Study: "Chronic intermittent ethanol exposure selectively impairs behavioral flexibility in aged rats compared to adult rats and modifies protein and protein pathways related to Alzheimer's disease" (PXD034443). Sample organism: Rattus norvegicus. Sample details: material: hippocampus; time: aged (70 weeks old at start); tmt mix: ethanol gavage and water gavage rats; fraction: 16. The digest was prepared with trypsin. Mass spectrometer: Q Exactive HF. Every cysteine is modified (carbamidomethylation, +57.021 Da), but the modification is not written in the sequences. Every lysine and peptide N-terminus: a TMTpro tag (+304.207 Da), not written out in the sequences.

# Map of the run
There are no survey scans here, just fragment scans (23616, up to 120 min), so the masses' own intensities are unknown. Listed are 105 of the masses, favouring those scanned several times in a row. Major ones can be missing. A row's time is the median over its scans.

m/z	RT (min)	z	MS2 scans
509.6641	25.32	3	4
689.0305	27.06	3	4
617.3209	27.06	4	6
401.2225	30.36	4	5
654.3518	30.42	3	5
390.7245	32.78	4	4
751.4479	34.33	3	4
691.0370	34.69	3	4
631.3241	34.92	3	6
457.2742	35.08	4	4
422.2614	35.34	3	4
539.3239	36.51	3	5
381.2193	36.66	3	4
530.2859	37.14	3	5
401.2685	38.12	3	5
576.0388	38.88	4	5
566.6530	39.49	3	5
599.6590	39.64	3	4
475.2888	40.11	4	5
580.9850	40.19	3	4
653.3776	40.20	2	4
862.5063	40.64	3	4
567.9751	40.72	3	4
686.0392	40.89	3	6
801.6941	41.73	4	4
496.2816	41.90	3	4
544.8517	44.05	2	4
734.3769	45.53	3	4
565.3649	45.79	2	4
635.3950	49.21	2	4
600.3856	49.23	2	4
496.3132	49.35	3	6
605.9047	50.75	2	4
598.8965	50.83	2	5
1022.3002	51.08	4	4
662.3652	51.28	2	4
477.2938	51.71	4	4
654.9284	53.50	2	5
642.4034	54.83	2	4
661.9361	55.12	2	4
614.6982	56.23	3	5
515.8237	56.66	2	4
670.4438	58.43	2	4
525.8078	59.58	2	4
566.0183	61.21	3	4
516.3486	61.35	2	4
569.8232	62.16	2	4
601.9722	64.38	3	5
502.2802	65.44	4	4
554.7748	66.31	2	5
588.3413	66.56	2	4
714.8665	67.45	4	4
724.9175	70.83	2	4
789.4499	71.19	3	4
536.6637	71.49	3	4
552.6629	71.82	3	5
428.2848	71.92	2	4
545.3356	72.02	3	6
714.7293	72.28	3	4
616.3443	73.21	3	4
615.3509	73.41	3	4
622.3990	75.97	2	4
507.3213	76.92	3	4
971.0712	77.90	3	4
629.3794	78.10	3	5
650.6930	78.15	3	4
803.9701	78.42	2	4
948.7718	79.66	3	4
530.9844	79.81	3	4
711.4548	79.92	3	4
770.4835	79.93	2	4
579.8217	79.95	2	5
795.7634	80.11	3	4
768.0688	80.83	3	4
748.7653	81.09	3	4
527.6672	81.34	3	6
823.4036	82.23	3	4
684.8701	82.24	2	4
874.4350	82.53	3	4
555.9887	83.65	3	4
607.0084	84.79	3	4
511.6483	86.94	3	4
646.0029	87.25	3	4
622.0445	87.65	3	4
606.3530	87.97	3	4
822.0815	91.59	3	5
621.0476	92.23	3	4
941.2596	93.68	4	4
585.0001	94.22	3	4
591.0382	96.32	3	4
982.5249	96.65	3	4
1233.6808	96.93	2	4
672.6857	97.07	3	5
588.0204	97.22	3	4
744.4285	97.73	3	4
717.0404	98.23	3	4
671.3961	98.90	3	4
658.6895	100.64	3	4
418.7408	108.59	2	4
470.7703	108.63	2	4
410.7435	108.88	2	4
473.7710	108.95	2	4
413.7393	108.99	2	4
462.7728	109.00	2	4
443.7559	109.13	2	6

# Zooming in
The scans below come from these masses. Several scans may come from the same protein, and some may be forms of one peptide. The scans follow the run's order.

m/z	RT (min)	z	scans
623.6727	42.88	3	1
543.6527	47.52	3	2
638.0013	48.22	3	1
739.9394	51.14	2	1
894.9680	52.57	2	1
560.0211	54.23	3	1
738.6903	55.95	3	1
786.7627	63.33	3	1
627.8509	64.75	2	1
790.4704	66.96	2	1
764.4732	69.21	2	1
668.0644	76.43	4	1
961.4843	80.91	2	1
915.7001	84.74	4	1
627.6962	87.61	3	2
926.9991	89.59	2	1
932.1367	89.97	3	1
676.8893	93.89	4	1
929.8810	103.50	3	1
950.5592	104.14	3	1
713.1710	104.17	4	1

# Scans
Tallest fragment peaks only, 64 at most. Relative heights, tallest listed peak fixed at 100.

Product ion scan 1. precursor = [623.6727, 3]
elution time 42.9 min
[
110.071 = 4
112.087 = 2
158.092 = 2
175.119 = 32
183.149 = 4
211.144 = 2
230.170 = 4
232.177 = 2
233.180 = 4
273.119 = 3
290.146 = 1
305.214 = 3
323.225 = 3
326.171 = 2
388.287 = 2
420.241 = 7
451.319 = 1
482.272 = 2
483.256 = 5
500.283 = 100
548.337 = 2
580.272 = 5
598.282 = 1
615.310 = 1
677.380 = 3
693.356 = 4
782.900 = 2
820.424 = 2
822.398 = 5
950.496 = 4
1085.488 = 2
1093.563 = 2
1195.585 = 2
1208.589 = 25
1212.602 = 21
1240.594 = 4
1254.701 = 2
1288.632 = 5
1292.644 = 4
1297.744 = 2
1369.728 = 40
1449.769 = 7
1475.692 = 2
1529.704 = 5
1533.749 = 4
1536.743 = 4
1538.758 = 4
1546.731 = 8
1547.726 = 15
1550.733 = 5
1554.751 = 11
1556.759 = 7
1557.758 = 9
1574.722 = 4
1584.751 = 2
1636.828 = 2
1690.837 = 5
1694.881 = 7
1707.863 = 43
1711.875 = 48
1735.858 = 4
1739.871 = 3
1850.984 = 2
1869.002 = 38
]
Peak assignments: {"112.087": "imm R-NH3", "158.092": "y1-NH3+", "175.119": "y1+", "183.149": "int PI-CO", "211.144": "int PI", "273.119": "y2-NH3+", "290.146": "y2+", "305.214": "intact tag", "326.171": "int DPI", "420.241": "b1+", "482.272": "y4-H2O+", "483.256": "y4-NH3+", "500.283": "y4+", "548.337": "int KD", "580.272": "b2+", "598.282": "y5-NH3+", "615.310": "y5+", "677.380": "int EKD", "693.356": "b3+", "822.398": "b4+", "1254.701": "b5+", "1369.728": "b6+", "1449.769": "y9+", "1694.881": "b9+", "1869.002": "precursor+"}
Possible sequences:
- DCLEKDPIDR - near certain
Source protein: Rap guanine nucleotide exchange factor 2 (Rapgef2, F1M386)

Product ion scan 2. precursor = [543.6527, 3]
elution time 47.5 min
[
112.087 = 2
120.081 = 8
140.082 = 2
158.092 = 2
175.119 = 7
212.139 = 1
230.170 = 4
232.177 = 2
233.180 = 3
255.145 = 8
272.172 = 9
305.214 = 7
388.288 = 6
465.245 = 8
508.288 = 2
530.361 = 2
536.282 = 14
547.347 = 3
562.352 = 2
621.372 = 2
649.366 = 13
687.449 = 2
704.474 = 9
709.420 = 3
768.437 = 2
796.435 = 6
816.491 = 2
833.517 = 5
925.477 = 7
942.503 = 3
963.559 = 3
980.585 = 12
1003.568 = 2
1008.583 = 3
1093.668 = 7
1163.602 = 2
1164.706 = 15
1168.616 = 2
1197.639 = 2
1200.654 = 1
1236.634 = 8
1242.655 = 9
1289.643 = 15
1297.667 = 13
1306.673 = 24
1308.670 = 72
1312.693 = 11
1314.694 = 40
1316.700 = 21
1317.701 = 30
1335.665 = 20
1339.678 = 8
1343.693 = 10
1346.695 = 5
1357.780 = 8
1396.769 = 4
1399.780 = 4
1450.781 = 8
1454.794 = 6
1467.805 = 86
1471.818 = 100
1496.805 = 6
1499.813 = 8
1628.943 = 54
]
Peak assignments: {"112.087": "imm R-NH3", "120.081": "imm F", "158.092": "y1-NH3+", "175.119": "y1+", "255.145": "y2-NH3+", "272.172": "y2+", "305.214": "intact tag", "465.245": "b1+", "508.288": "a2+", "536.282": "b2+", "621.372": "a3+", "649.366": "b3+", "687.449": "y3-NH3+", "704.474": "y3+", "768.437": "a4+", "796.435": "b4+", "816.491": "y4-NH3+", "833.517": "y4+", "925.477": "b5+", "963.559": "y5-NH3+", "980.585": "y5+", "1093.668": "y6+", "1164.706": "y7+", "1357.780": "b6+", "1628.943": "precursor+"}
Possible sequences:
- CALFEKPR - near certain
Source protein: Unconventional myosin-Va (Myo5a, Q9QYF3)

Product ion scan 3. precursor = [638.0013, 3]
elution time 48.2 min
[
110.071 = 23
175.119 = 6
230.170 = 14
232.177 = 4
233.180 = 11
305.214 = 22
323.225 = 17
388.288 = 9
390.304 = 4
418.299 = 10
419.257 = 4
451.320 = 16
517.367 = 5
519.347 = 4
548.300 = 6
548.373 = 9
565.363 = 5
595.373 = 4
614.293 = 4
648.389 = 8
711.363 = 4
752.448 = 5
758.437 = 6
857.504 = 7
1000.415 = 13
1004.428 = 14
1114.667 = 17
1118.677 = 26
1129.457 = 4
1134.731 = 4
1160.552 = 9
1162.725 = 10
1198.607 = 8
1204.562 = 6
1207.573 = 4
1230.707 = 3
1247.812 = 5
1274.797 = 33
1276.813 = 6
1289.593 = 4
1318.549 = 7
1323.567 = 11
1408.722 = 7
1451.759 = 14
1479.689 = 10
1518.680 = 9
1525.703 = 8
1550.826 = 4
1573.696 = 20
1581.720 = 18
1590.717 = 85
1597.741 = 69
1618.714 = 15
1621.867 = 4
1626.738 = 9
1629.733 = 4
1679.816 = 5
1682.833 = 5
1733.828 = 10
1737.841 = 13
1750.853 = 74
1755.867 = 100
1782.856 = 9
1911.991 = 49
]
Peak assignments: {"305.214": "intact tag", "419.257": "b1+", "451.320": "y1+", "548.300": "b2+", "711.363": "b3+", "752.448": "y4+", "1160.552": "b7+", "1289.593": "b8+", "1911.991": "precursor+"}
Possible sequences:
- NEYLQADEATK with a sodium ion in place of a proton (+21.982 Da); the site is not settled - toss-up
Source protein: E3 ubiquitin-protein ligase RNF14 (Rnf14, A6J3G1), if the peptide is right

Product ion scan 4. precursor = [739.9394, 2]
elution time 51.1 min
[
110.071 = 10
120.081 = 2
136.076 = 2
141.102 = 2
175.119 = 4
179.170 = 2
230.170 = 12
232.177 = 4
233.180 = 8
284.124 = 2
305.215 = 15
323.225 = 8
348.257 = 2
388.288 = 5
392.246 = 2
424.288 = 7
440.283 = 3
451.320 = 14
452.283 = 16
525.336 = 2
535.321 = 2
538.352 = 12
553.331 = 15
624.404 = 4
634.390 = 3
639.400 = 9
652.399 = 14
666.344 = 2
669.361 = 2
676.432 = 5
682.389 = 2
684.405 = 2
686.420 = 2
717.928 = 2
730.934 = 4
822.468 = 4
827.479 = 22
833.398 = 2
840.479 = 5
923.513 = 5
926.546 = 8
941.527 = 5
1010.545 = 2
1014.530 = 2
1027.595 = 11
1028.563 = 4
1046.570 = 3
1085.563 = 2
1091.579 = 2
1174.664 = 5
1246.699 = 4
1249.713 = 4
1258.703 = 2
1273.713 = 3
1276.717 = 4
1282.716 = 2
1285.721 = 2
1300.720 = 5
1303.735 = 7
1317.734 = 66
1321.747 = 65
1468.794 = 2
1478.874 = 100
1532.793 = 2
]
Peak assignments: {"120.081": "imm F", "305.215": "intact tag", "424.288": "a1+", "451.320": "y1+", "452.283": "b1+", "525.336": "a2+", "535.321": "b2-H2O+", "538.352": "y2+", "553.331": "b2+", "624.404": "a3+", "634.390": "b3-H2O+", "639.400": "y3+", "652.399": "b3+", "730.934": "precursor-H2O++", "822.468": "b5-H2O+", "827.479": "y5+", "840.479": "b5+", "923.513": "b6-H2O+", "926.546": "y6+", "941.527": "b6+", "1010.545": "b7-H2O+", "1027.595": "y7+", "1028.563": "b7+", "1478.874": "precursor+"}
Possible sequences:
- FTVSTTSK - near certain
Source protein: DOP1 leucine zipper like protein B (Dop1b, A0ABK0LFK5)

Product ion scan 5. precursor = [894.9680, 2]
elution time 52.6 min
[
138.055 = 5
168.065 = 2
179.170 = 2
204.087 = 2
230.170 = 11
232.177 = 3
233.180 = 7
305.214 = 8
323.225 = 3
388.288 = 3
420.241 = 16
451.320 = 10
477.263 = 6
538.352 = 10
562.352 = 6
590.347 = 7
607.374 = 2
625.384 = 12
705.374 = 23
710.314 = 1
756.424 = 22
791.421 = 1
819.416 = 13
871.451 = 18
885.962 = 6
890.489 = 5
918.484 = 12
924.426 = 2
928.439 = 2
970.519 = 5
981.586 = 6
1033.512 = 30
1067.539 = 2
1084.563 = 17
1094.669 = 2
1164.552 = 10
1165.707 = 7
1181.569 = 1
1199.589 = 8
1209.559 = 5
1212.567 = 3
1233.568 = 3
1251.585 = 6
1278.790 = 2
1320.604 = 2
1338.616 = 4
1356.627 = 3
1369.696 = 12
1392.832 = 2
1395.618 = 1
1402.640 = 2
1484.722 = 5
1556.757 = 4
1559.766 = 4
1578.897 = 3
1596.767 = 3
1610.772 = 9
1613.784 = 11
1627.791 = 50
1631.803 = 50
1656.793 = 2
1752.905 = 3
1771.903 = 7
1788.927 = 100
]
Peak assignments: {"305.214": "intact tag", "420.241": "b1+", "451.320": "y1+", "477.263": "b2+", "538.352": "y2+", "562.352": "a3+", "590.347": "b3+", "607.374": "y3-H2O+", "625.384": "y3+", "705.374": "b4+", "756.424": "y4+", "791.421": "a5+", "819.416": "b5+", "871.451": "y5+", "885.962": "precursor-H2O++", "890.489": "a6+", "918.484": "b6+", "970.519": "y6+", "1033.512": "b7+", "1067.539": "y7-NH3+", "1084.563": "y7+", "1164.552": "b8+", "1181.569": "y8-H2O+", "1199.589": "y8+", "1233.568": "b9-H2O+", "1251.585": "b9+", "1320.604": "b10-H2O+", "1338.616": "b10+", "1369.696": "y10+", "1788.927": "precursor+"}
Possible sequences:
- DGIDNVDMSSK - near certain
Source protein: P-type phospholipid transporter (Abcb1a, A0A9K3Y745)

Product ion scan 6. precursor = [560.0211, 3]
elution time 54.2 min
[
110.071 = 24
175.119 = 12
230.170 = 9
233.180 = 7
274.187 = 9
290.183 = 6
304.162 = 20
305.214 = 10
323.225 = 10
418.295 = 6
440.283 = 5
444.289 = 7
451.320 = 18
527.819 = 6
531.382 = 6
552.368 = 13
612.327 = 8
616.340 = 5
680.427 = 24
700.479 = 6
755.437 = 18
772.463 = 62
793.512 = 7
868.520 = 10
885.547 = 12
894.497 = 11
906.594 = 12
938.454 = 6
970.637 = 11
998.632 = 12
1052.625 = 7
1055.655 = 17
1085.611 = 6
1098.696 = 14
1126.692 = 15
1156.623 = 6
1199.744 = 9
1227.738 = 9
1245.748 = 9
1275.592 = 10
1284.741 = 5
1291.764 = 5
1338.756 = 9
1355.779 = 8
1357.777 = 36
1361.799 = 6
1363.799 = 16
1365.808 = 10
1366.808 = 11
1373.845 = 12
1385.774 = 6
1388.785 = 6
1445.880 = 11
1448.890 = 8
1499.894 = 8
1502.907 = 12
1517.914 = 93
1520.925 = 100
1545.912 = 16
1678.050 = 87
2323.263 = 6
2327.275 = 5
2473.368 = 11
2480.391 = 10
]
Peak assignments: {"305.214": "intact tag", "451.320": "y1+", "552.368": "y2+", "680.427": "y4+", "755.437": "b4-NH3+", "772.463": "b4+", "793.512": "y5+", "868.520": "b5-NH3+", "885.547": "b5+", "906.594": "y6+", "970.637": "a6+", "998.632": "b6+", "1055.655": "b7+", "1098.696": "a8+", "1126.692": "b8+", "1199.744": "a9+", "1227.738": "b9+", "1678.050": "precursor+"}
Possible sequences:
- RPVDLLGATK - near certain
Source protein: DOP1 leucine zipper like protein B (Dop1b, A0ABK0LFK5)

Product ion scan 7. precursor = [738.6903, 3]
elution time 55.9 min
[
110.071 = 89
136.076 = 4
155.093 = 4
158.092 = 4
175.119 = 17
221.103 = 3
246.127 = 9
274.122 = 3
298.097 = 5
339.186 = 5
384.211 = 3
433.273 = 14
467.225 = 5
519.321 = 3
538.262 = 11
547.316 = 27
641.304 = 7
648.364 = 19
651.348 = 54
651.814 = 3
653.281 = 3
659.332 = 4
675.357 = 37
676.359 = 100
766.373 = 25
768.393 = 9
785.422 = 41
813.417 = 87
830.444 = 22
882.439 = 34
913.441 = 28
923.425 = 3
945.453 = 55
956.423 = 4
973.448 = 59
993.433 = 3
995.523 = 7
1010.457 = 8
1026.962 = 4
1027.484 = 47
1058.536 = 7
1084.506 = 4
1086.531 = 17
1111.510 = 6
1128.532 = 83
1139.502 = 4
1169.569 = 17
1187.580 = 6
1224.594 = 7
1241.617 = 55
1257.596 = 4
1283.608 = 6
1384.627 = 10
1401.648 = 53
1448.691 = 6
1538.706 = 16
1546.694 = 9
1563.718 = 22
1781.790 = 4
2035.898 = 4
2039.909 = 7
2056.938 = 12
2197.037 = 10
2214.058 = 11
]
Peak assignments: {"110.071": "imm H", "136.076": "imm Y", "158.092": "y1-NH3+", "175.119": "y1+", "246.127": "int CL-CO", "274.122": "int CL", "298.097": "int HC", "433.273": "b1+", "467.225": "y3+", "519.321": "a2+", "538.262": "y4+", "547.316": "b2+", "648.364": "a3+", "651.348": "y5+", "659.332": "b3-NH3+", "676.359": "b3+", "766.373": "y6+", "785.422": "a4+", "813.417": "b4+", "913.441": "y7+", "945.453": "a5+", "956.423": "b5-NH3+", "973.448": "b5+", "1010.457": "y8-NH3+", "1027.484": "y8+", "1058.536": "a6+", "1086.531": "b6+", "1111.510": "y9-NH3+", "1128.532": "y9+", "1169.569": "b7-H2O+", "1187.580": "b7+", "1224.594": "y10-NH3+", "1241.617": "y10+", "1283.608": "b8-H2O+", "1384.627": "y11-NH3+", "1401.648": "y11+", "1448.691": "b9+", "1538.706": "y12+", "1546.694": "b10-NH3+", "1563.718": "b10+", "1781.790": "y14+", "2214.058": "precursor+"}
Possible sequences:
- QNEHCLTNFDLAEYR - near certain
Source protein: Unconventional myosin-Va (Myo5a, Q9QYF3)

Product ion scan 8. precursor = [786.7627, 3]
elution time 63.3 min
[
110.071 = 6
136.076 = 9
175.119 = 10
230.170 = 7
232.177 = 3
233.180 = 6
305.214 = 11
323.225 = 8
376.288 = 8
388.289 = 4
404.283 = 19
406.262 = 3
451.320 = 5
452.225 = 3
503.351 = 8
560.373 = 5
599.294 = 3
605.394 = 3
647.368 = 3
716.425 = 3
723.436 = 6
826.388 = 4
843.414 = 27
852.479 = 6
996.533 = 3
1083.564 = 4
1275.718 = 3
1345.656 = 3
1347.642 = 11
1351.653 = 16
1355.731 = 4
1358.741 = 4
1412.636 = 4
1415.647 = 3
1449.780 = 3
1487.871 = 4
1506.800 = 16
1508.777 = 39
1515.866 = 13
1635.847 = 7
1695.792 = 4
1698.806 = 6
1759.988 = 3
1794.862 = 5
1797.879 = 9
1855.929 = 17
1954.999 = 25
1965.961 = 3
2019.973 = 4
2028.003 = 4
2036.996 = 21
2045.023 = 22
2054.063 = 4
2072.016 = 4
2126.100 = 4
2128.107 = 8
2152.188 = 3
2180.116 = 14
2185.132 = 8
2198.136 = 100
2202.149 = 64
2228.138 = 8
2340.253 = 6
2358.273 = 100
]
Peak assignments: {"136.076": "imm Y", "175.119": "y1+", "305.214": "intact tag", "376.288": "a1+", "404.283": "b1+", "452.225": "y3+", "503.351": "b2+", "560.373": "b3+", "599.294": "y4+", "723.436": "b4+", "826.388": "y6-NH3+", "843.414": "y6+", "852.479": "b5+", "996.533": "b7+", "1083.564": "b8+", "1275.718": "y7+", "1449.780": "y9+", "1487.871": "a9+", "1506.800": "y10+", "1515.866": "b9+", "1635.847": "y11+", "1759.988": "b11+", "1855.929": "y13+", "1954.999": "y14+", "2358.273": "precursor+"}
Possible sequences:
- VVGYEGSSKPFFYNR - near certain
Source protein: Vacuolar protein sorting 13 homolog C (Vps13c, A0A8I5ZMR7)

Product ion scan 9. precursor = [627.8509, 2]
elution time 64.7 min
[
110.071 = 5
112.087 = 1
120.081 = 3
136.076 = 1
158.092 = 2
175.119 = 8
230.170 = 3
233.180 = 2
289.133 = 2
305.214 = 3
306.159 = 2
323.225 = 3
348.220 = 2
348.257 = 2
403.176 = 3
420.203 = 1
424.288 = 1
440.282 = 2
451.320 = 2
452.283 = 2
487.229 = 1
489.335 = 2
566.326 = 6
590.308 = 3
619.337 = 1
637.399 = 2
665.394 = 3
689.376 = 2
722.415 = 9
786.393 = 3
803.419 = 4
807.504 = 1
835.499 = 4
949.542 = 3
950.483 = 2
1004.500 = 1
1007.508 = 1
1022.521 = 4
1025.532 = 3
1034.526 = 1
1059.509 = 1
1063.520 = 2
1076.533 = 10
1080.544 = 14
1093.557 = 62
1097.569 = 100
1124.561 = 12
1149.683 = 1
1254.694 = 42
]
Peak assignments: {"112.087": "imm R-NH3", "120.081": "imm F", "158.092": "y1-NH3+", "175.119": "y1+", "289.133": "y2-NH3+", "305.214": "intact tag", "306.159": "y2+", "403.176": "y3-NH3+", "420.203": "y3+", "424.288": "a1+", "452.283": "b1+", "566.326": "b2+", "590.308": "y5+", "619.337": "precursor-NH3++", "637.399": "a3+", "665.394": "b3+", "689.376": "y6+", "722.415": "b4+", "786.393": "y7-NH3+", "803.419": "y7+", "807.504": "a5+", "835.499": "b5+", "949.542": "b6+", "1254.694": "precursor+"}
Possible sequences:
- FNVGLNMR - near certain
Source protein: Citron rho-interacting kinase (Cit, E9PSL7)

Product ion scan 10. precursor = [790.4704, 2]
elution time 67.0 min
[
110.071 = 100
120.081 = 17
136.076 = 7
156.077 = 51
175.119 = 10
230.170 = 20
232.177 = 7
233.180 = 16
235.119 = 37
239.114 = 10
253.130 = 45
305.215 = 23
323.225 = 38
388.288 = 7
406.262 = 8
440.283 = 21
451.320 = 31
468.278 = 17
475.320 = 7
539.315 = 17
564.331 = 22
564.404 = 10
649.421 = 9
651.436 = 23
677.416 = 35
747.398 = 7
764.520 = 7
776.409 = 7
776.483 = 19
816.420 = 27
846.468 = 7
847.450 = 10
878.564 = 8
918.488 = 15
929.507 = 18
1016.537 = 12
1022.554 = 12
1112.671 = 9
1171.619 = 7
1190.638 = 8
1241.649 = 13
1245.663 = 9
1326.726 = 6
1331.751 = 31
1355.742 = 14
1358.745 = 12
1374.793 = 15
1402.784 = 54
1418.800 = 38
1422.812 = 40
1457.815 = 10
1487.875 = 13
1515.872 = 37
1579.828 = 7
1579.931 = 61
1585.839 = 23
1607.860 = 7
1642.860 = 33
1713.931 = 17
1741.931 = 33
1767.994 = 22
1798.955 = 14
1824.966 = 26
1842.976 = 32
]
Peak assignments: {"136.076": "imm Y", "305.215": "intact tag", "440.283": "a1+", "451.320": "y1+", "468.278": "b1+", "539.315": "b2+", "564.404": "y2+", "651.436": "y3+", "764.520": "y4+", "816.420": "b4+", "878.564": "y5+", "929.507": "b5+", "1016.537": "b6+", "1112.671": "y7+", "1579.931": "precursor+"}
Possible sequences:
- YAYNISLK - near certain
Source protein: Translation initiation factor eIF2B subunit epsilon (Eif2b5, Q64350)

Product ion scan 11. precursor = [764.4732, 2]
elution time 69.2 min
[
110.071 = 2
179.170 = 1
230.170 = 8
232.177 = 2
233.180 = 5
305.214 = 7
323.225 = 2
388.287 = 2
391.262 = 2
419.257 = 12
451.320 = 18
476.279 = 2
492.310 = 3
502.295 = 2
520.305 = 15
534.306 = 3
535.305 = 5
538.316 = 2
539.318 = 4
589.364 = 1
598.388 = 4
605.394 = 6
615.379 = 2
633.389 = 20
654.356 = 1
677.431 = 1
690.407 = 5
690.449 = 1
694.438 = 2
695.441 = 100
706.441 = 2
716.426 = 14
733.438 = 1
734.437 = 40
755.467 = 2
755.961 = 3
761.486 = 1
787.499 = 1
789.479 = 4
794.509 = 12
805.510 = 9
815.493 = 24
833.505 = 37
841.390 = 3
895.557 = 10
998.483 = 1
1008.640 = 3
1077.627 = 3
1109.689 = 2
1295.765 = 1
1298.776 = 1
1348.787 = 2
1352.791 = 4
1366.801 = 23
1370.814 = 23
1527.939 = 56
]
Peak assignments: {"305.214": "intact tag", "391.262": "a1+", "419.257": "b1+", "451.320": "y1+", "492.310": "a2+", "502.295": "b2-H2O+", "520.305": "b2+", "598.388": "y2+", "605.394": "a3+", "615.379": "b3-H2O+", "633.389": "b3+", "677.431": "y3-H2O+", "695.441": "y3+", "706.441": "a4+", "716.426": "b4-H2O+", "734.437": "b4+", "755.467": "precursor-H2O++", "755.961": "precursor-NH3++", "794.509": "y4+", "805.510": "a5+", "815.493": "b5-H2O+", "833.505": "b5+", "895.557": "y5+", "1008.640": "y6+", "1077.627": "b7+", "1109.689": "y7+", "1527.939": "precursor+"}
Possible sequences:
- NTITVPFK - near certain
Source protein: Purine-rich element-binding protein gamma (Purg, A6IVT5)

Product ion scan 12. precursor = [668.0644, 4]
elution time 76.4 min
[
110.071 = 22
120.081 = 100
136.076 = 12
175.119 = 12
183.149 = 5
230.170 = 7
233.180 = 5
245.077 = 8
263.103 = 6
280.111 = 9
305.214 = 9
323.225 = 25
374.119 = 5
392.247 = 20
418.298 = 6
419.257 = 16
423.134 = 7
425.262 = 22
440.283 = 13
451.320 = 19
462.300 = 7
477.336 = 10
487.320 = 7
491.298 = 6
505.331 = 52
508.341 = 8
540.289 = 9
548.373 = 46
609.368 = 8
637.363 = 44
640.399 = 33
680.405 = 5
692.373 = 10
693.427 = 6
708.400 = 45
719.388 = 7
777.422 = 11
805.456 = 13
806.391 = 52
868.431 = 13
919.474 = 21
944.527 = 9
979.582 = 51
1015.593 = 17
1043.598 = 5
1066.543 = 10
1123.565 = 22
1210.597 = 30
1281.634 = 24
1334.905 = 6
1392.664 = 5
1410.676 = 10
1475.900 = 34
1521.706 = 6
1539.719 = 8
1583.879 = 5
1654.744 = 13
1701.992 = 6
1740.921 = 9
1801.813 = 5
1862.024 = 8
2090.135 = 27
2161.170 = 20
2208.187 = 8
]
Peak assignments: {"110.071": "imm H", "120.081": "imm F", "175.119": "y1+", "245.077": "int DE", "263.103": "int FD", "305.214": "intact tag", "374.119": "int DEE", "419.257": "b1+", "423.134": "int CFD", "425.262": "y3+", "462.300": "a2+", "540.289": "y4+", "609.368": "a3+", "637.363": "b3+", "680.405": "a4+", "708.400": "b4+", "806.391": "y6+", "868.431": "b5+", "919.474": "y7+", "1066.543": "y8+", "1123.565": "y9+", "1210.597": "y10+", "1281.634": "y11+", "1392.664": "y12-H2O+", "1410.676": "y12+", "1521.706": "y13-H2O+", "1539.719": "y13+", "1654.744": "y14+", "1801.813": "y15+"}
Possible sequences:
- NAFACFDEEASGFIHEDHLR - near certain
Source protein: Myosin regulatory light polypeptide 9 (Myl9, Q64122)

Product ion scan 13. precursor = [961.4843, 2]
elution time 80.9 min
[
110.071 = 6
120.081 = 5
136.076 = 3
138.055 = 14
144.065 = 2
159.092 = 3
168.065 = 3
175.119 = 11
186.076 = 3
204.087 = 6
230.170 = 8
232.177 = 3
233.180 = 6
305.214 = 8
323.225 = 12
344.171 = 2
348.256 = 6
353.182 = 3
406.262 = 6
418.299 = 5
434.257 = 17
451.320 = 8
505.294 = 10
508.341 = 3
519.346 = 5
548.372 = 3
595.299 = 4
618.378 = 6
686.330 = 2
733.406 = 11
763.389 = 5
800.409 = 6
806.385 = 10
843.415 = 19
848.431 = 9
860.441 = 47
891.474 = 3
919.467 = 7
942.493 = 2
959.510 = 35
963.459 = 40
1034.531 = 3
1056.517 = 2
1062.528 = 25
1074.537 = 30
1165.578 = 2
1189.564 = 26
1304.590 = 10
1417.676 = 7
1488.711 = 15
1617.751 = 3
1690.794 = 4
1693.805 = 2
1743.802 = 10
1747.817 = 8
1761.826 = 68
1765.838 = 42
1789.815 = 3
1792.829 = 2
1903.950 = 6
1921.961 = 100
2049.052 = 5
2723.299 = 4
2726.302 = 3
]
Peak assignments: {"120.081": "imm F", "159.092": "imm W", "175.119": "y1+", "305.214": "intact tag", "344.171": "y2-NH3+", "353.182": "int PPAS", "406.262": "a1+", "434.257": "b1+", "505.294": "b2+", "595.299": "y4+", "618.378": "b3+", "686.330": "int PPASFW", "733.406": "b4+", "763.389": "y6+", "843.415": "y7-NH3+", "848.431": "b5+", "860.441": "y7+", "959.510": "y8+", "963.459": "b6+", "1034.531": "a7+", "1056.517": "y9-H2O+", "1062.528": "b7+", "1074.537": "y9+", "1189.564": "y10+", "1304.590": "y11+", "1417.676": "y12+", "1488.711": "y13+", "1921.961": "precursor+"}
Possible sequences:
- EALDDDVPPASFWR - near certain
Source protein: P-type phospholipid transporter (Abcb1a, A0A9K3Y745)

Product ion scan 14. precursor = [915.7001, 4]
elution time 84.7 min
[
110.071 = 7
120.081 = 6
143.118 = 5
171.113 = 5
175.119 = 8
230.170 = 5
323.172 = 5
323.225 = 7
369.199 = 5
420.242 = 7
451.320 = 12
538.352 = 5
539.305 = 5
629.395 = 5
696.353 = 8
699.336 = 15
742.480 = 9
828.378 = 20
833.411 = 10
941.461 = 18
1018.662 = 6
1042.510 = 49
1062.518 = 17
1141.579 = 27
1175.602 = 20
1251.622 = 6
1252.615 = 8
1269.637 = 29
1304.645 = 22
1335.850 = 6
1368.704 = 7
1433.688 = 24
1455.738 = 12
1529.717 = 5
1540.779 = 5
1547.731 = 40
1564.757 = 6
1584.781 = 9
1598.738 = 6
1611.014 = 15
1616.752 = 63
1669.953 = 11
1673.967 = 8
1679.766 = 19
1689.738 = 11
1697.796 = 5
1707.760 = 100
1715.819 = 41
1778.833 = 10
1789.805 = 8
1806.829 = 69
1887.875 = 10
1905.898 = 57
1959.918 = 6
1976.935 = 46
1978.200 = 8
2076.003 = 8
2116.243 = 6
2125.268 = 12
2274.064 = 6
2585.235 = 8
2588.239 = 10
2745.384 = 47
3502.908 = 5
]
Peak assignments: {"110.071": "imm H", "120.081": "imm F", "143.118": "int VA-CO", "171.113": "int VA", "175.119": "y1+", "369.199": "y3+", "420.242": "b1+", "539.305": "y5+", "696.353": "b3+", "699.336": "y6+", "828.378": "y7+", "833.411": "b4+", "941.461": "y8+", "1042.510": "y9+", "1062.518": "b6+", "1141.579": "y10+", "1175.602": "b7+", "1251.622": "y11-H2O+", "1252.615": "y11-NH3+", "1269.637": "y11+", "1304.645": "b8+", "1368.704": "y12+", "1433.688": "b9+", "1455.738": "y13+", "1529.717": "b10-H2O+", "1547.731": "b10+", "1584.781": "y14+", "1679.766": "a11+", "1689.738": "b11-H2O+", "1707.760": "b11+", "1778.833": "a12+", "1789.805": "b12-NH3+", "1806.829": "b12+", "1887.875": "b13-H2O+", "1905.898": "b13+", "1959.918": "b14-NH3+", "1976.935": "b14+", "2076.003": "b15+", "2274.064": "b17-H2O+"}
Possible sequences:
- DFEHTQIEENCVVAVESVQVTLECGLGHR - near certain
Source protein: Vacuolar protein sorting 13 homolog C (Vps13c, A0A8I5ZMR7)

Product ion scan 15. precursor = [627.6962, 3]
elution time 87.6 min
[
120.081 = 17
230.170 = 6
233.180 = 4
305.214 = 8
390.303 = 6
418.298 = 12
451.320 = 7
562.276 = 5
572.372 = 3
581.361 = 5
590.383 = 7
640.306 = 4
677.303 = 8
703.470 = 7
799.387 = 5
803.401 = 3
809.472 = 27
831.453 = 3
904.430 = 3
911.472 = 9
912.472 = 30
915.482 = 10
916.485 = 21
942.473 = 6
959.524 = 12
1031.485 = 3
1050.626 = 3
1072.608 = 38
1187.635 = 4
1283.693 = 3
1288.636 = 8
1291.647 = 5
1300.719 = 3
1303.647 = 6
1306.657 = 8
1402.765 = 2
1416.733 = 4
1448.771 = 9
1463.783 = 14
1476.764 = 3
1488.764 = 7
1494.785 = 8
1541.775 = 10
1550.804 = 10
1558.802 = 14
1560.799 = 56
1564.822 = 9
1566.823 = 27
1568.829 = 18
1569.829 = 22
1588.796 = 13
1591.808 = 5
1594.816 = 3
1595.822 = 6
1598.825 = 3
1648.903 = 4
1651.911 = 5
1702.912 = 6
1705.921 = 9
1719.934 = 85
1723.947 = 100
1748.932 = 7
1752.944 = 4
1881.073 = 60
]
Peak assignments: {"120.081": "imm F", "305.214": "intact tag", "390.303": "a1+", "418.298": "b1+", "451.320": "y1+", "581.361": "b2+", "831.453": "b4+", "1050.626": "y6+", "1187.635": "y7+", "1283.693": "b8+", "1300.719": "y8+", "1463.783": "y9+", "1881.073": "precursor+"}
Possible sequences:
- IYLDLPQNFK + a sodium ion in place of a proton (+21.982 Da) (site open) - long shot
Source protein: E3 ubiquitin-protein ligase RNF14 (Rnf14, A6J3G1), if the peptide is right

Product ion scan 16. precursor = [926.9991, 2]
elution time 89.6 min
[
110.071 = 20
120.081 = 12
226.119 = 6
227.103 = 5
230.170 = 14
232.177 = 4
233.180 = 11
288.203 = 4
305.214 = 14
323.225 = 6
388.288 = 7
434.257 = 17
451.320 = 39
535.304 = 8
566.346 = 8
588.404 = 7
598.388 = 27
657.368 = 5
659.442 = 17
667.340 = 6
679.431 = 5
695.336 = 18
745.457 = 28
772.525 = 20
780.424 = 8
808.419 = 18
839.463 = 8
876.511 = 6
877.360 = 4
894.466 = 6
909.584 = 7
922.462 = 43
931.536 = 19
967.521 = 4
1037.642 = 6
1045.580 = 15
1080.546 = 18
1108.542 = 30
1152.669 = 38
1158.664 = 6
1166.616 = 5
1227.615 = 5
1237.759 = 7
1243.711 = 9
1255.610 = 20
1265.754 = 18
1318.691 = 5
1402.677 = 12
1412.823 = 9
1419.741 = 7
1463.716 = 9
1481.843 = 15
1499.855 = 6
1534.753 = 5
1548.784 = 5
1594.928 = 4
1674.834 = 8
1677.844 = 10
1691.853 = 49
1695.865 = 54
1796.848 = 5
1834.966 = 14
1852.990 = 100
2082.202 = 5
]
Peak assignments: {"120.081": "imm F", "305.214": "intact tag", "434.257": "b1+", "451.320": "y1+", "535.304": "b2+", "598.388": "y2+", "667.340": "a3+", "695.336": "b3+", "745.457": "y3+", "780.424": "a4+", "808.419": "b4+", "894.466": "a5+", "922.462": "b5+", "931.536": "y4+", "1045.580": "y5+", "1080.546": "a6+", "1108.542": "b6+", "1158.664": "y6+", "1227.615": "a7+", "1255.610": "b7+", "1318.691": "y7+", "1402.677": "b8+", "1419.741": "y8+", "1852.990": "precursor+"}
Possible sequences:
- ETCLNWFFK - near certain
Source protein: VPS35 endosomal protein-sorting factor-like (Vps35l, Q5XI83)

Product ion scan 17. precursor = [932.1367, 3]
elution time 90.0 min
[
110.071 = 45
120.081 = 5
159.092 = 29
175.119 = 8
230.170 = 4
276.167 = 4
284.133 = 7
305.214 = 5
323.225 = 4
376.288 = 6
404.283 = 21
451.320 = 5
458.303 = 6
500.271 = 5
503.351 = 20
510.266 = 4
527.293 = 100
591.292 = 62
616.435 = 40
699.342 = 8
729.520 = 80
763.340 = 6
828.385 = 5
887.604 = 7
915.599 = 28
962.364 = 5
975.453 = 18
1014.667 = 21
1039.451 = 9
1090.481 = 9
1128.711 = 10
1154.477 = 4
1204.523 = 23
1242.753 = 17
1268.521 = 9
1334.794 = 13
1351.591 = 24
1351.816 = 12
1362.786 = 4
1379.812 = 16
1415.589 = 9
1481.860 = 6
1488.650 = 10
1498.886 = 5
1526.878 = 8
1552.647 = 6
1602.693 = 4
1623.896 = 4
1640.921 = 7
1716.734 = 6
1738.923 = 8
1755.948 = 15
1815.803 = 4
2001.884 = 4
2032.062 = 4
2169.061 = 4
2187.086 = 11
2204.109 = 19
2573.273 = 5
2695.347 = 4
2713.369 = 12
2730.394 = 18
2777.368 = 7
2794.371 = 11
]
Peak assignments: {"110.071": "imm H", "120.081": "imm F", "159.092": "imm W", "175.119": "y1+", "276.167": "y2+", "305.214": "intact tag", "376.288": "a1+", "404.283": "b1+", "503.351": "b2+", "527.293": "y5-CH4SO+", "591.292": "y5+", "616.435": "b3+", "699.342": "y7-CH4SO+", "729.520": "b4+", "763.340": "y7+", "828.385": "y8-CH4SO+", "887.604": "a5+", "915.599": "b5+", "975.453": "y9-CH4SO+", "1014.667": "b6+", "1039.451": "y9+", "1090.481": "y10-CH4SO+", "1128.711": "b7+", "1154.477": "y10+", "1204.523": "y11-CH4SO+", "1242.753": "b8+", "1268.521": "y11+", "1351.591": "y12-CH4SO+", "1351.816": "a9+", "1362.786": "b9-NH3+", "1379.812": "b9+", "1415.589": "y12+", "1488.650": "y13-CH4SO+", "1498.886": "a10+", "1526.878": "b10+", "1552.647": "y13+", "1602.693": "y14-CH4SO+", "1623.896": "b11-NH3+", "1640.921": "b11+", "1716.734": "y15-CH4SO+", "1738.923": "b12-NH3+", "1755.948": "b12+", "1815.803": "y16-CH4SO+", "2001.884": "y17-CH4SO+", "2032.062": "b14+", "2187.086": "b16-NH3+", "2204.109": "b16+"}
Possible sequences:
- VVLLWVNNHFNDFEGDPAM[+15.9949]TR - near certain
Source protein: Rap guanine nucleotide exchange factor 2 (Rapgef2, F1M386)

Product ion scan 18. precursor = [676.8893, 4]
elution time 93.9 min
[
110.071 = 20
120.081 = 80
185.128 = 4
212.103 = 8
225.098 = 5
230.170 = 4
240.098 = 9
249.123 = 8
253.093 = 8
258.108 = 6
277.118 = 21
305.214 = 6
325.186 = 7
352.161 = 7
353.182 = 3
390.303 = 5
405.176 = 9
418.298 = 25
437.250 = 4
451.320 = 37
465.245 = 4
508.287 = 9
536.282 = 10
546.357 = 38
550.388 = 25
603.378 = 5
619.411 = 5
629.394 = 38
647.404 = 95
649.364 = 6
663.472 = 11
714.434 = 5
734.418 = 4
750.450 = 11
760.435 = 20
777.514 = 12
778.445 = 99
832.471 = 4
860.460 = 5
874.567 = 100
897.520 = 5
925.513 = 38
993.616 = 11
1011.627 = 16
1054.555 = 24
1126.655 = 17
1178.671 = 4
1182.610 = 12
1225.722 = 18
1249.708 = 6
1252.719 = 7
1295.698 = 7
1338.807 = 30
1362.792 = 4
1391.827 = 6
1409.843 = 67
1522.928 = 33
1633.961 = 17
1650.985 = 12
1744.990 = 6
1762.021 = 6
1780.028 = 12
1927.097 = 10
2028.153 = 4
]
Peak assignments: {"110.071": "imm H", "120.081": "imm F", "185.128": "int LA", "212.103": "int PN", "225.098": "int DH-CO", "240.098": "int EQ-H2O", "249.123": "int FE-CO", "253.093": "int DH", "258.108": "int EQ", "277.118": "int FE", "305.214": "intact tag", "325.186": "int PNI", "352.161": "int VDH", "390.303": "a1+", "405.176": "int FEQ", "418.298": "b1+", "451.320": "y1+", "465.245": "int LVDH", "546.357": "b2+", "550.388": "y2+", "619.411": "a3+", "629.394": "b3-H2O+", "647.404": "b3+", "663.472": "y3+", "750.450": "a4+", "760.435": "b4-H2O+", "777.514": "y4+", "778.445": "b4+", "874.567": "y5+", "897.520": "a5+", "925.513": "b5+", "1011.627": "y6+", "1054.555": "b6+", "1126.655": "y7+", "1182.610": "b7+", "1225.722": "y8+", "1295.698": "b8+", "1338.807": "y9+", "1391.827": "y10-H2O+", "1409.843": "y10+", "1522.928": "y11+", "1633.961": "y12-NH3+", "1650.985": "y12+", "1762.021": "y13-H2O+", "1780.028": "y13+", "1927.097": "y14+"}
Possible sequences:
- IQTMFEQLALVDHPNIVK - near certain
Source protein: Nuclear receptor binding protein 2 (Nrbp2, D3ZA69)

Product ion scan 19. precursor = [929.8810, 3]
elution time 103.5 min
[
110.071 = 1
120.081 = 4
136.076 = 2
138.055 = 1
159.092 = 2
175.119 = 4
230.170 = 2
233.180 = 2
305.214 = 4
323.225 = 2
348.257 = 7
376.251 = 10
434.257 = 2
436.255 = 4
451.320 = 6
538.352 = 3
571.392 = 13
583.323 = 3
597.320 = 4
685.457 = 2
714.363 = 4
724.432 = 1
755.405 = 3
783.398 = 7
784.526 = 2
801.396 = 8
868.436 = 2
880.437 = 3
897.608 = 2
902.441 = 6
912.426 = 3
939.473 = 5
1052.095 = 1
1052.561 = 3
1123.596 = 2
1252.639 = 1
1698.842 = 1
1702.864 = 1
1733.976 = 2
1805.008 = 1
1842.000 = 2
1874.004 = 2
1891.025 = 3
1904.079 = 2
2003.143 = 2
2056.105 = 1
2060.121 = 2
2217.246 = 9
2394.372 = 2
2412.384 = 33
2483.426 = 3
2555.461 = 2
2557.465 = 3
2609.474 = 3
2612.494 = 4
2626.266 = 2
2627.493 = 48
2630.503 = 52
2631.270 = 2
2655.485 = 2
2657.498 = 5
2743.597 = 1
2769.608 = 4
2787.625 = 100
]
Peak assignments: none
Possible sequences: none found

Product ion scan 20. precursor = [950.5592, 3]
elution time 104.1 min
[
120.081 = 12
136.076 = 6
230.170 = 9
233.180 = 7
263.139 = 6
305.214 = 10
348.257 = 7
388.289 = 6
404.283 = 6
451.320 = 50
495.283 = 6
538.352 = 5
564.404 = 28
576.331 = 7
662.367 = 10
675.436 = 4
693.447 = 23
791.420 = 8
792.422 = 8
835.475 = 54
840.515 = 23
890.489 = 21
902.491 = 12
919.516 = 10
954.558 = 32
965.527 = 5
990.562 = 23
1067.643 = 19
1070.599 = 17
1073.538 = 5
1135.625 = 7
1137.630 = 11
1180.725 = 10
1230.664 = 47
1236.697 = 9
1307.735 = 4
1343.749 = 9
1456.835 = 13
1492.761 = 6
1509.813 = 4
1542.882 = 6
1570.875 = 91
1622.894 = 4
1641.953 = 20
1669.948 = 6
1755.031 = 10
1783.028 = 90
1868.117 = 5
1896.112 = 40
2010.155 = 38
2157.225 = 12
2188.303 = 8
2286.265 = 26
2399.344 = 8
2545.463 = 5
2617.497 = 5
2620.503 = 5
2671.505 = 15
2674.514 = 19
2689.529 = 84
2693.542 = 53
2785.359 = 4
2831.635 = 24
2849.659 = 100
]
Peak assignments: {"120.081": "imm F", "305.214": "intact tag", "404.283": "b1+", "451.320": "y1+", "564.404": "y2+", "662.367": "b3+", "675.436": "y3-H2O+", "693.447": "y3+", "835.475": "b12++", "840.515": "y4+", "902.491": "b5-NH3+", "919.516": "b5+", "954.558": "y5+", "1067.643": "y6+", "1070.599": "b16-NH3++", "1180.725": "y7+", "1230.664": "b8+", "1343.749": "b9+", "1456.835": "b10+", "1542.882": "a11+", "1570.875": "b11+", "1641.953": "a12+", "1669.948": "b12+", "1755.031": "a13+", "1783.028": "b13+", "1868.117": "a14+", "1896.112": "b14+", "2010.155": "b15+", "2157.225": "b16+", "2188.303": "y16+", "2286.265": "b17+", "2399.344": "b18+", "2849.659": "precursor+"}
Possible sequences:
- VEETRPVDIINVLLNFEIK - near certain
Source protein: Vacuolar protein sorting 13 homolog C (Vps13c, A0A8I5ZMR7)

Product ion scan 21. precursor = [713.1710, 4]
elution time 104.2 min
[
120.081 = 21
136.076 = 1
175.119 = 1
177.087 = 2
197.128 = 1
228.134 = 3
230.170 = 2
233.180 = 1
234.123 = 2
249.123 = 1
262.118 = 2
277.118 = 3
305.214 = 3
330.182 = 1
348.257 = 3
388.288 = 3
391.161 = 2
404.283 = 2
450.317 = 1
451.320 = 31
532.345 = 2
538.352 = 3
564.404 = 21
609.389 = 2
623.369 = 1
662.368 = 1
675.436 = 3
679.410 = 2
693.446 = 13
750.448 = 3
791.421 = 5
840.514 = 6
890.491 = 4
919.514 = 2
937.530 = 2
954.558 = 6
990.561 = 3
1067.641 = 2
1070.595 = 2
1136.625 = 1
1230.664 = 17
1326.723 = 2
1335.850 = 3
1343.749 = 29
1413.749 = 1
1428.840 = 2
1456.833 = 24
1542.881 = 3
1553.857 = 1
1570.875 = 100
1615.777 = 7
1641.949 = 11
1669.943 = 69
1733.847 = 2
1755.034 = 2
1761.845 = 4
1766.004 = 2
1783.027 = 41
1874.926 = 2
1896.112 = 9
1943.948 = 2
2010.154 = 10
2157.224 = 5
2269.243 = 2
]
The same neutral mass as scan 20, at another charge and at about the same time. The peaks in common include scan 20's b15+, b16+, y1+, y2+, y3+, y4+, y5+ and y6+.
Peak assignments: {"120.081": "imm F", "197.128": "int PV", "228.134": "int IN", "234.123": "int NF-CO", "249.123": "int FE-CO", "262.118": "int NF", "277.118": "int FE", "305.214": "intact tag", "391.161": "int NFE", "404.283": "b1+", "451.320": "y1+", "564.404": "y2+", "662.368": "b3+", "675.436": "y3-H2O+", "693.446": "y3+", "840.514": "y4+", "919.514": "b5+", "937.530": "y5-NH3+", "954.558": "y5+", "1067.641": "y6+", "1070.595": "b16-NH3++", "1230.664": "b8+", "1326.723": "b9-NH3+", "1343.749": "b9+", "1428.840": "a10+", "1456.833": "b10+", "1542.881": "a11+", "1553.857": "b11-NH3+", "1570.875": "b11+", "1641.949": "a12+", "1669.943": "b12+", "1755.034": "a13+", "1766.004": "b13-NH3+", "1783.027": "b13+", "1896.112": "b14+", "2010.154": "b15+", "2157.224": "b16+", "2269.243": "b17-NH3+"}
Possible sequences:
- VEETRPVDIINVLLNFEIK - near certain
Source protein: Vacuolar protein sorting 13 homolog C (Vps13c, A0A8I5ZMR7)

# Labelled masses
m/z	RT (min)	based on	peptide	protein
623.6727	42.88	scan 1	DCLEKDPIDR	Rapgef2
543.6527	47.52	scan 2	CALFEKPR	Myo5a
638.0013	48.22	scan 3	NEYLQADEATK with a sodium ion in place of a proton (+21.982 Da) (unlocalised) (only a guess)	Rnf14, if the peptide is right
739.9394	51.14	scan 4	FTVSTTSK	Dop1b
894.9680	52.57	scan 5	DGIDNVDMSSK	Abcb1a
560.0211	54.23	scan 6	RPVDLLGATK	Dop1b
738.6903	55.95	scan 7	QNEHCLTNFDLAEYR	Myo5a
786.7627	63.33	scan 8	VVGYEGSSKPFFYNR	Vps13c
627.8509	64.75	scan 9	FNVGLNMR	Cit
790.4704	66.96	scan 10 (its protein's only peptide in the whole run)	YAYNISLK	Eif2b5 (rests on one peptide)
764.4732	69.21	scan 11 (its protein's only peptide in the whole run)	NTITVPFK	Purg (rests on one peptide)
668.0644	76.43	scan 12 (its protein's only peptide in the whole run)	NAFACFDEEASGFIHEDHLR	Myl9 (rests on one peptide)
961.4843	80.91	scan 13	EALDDDVPPASFWR	Abcb1a
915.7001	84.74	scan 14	DFEHTQIEENCVVAVESVQVTLECGLGHR	Vps13c
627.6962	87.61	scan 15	IYLDLPQNFK, carrying a sodium ion in place of a proton (+21.982 Da) at an undetermined site (only a guess)	Rnf14, if the peptide is right
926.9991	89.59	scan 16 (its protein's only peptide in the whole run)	ETCLNWFFK	Vps35l (rests on one peptide)
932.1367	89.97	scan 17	VVLLWVNNHFNDFEGDPAM[+15.9949]TR	Rapgef2
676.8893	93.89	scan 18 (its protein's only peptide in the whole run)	IQTMFEQLALVDHPNIVK	Nrbp2 (rests on one peptide)
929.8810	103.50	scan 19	unknown	-
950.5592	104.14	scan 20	VEETRPVDIINVLLNFEIK	Vps13c
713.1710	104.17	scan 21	VEETRPVDIINVLLNFEIK	Vps13c

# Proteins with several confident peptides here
- Scans 1 and 17: 2 peptides of Rap guanine nucleotide exchange factor 2 (Rapgef2, F1M386). These scans cover residues 109-118 and 332-352 of its 1496 residues.
- Scans 2 and 7: 2 peptides of Unconventional myosin-Va (Myo5a, Q9QYF3). These scans cover residues 535-542 and 1558-1572 of its 1828 residues.
- Scans 4 and 6: 2 peptides of DOP1 leucine zipper like protein B (Dop1b, A0ABK0LFK5). These scans cover residues 1561-1568 and 1644-1653 of its 2306 residues.
- Scans 5 and 13: 2 peptides of P-type phospholipid transporter (Abcb1a, A0A9K3Y745). These scans cover residues 638-648 and 678-691 of its 1272 residues.
- Scans 8, 14, 20 and 21: 3 peptides of Vacuolar protein sorting 13 homolog C (Vps13c, A0A8I5ZMR7). These scans cover residues 1389-1407, 2238-2266 and 2894-2908 of its 3718 residues.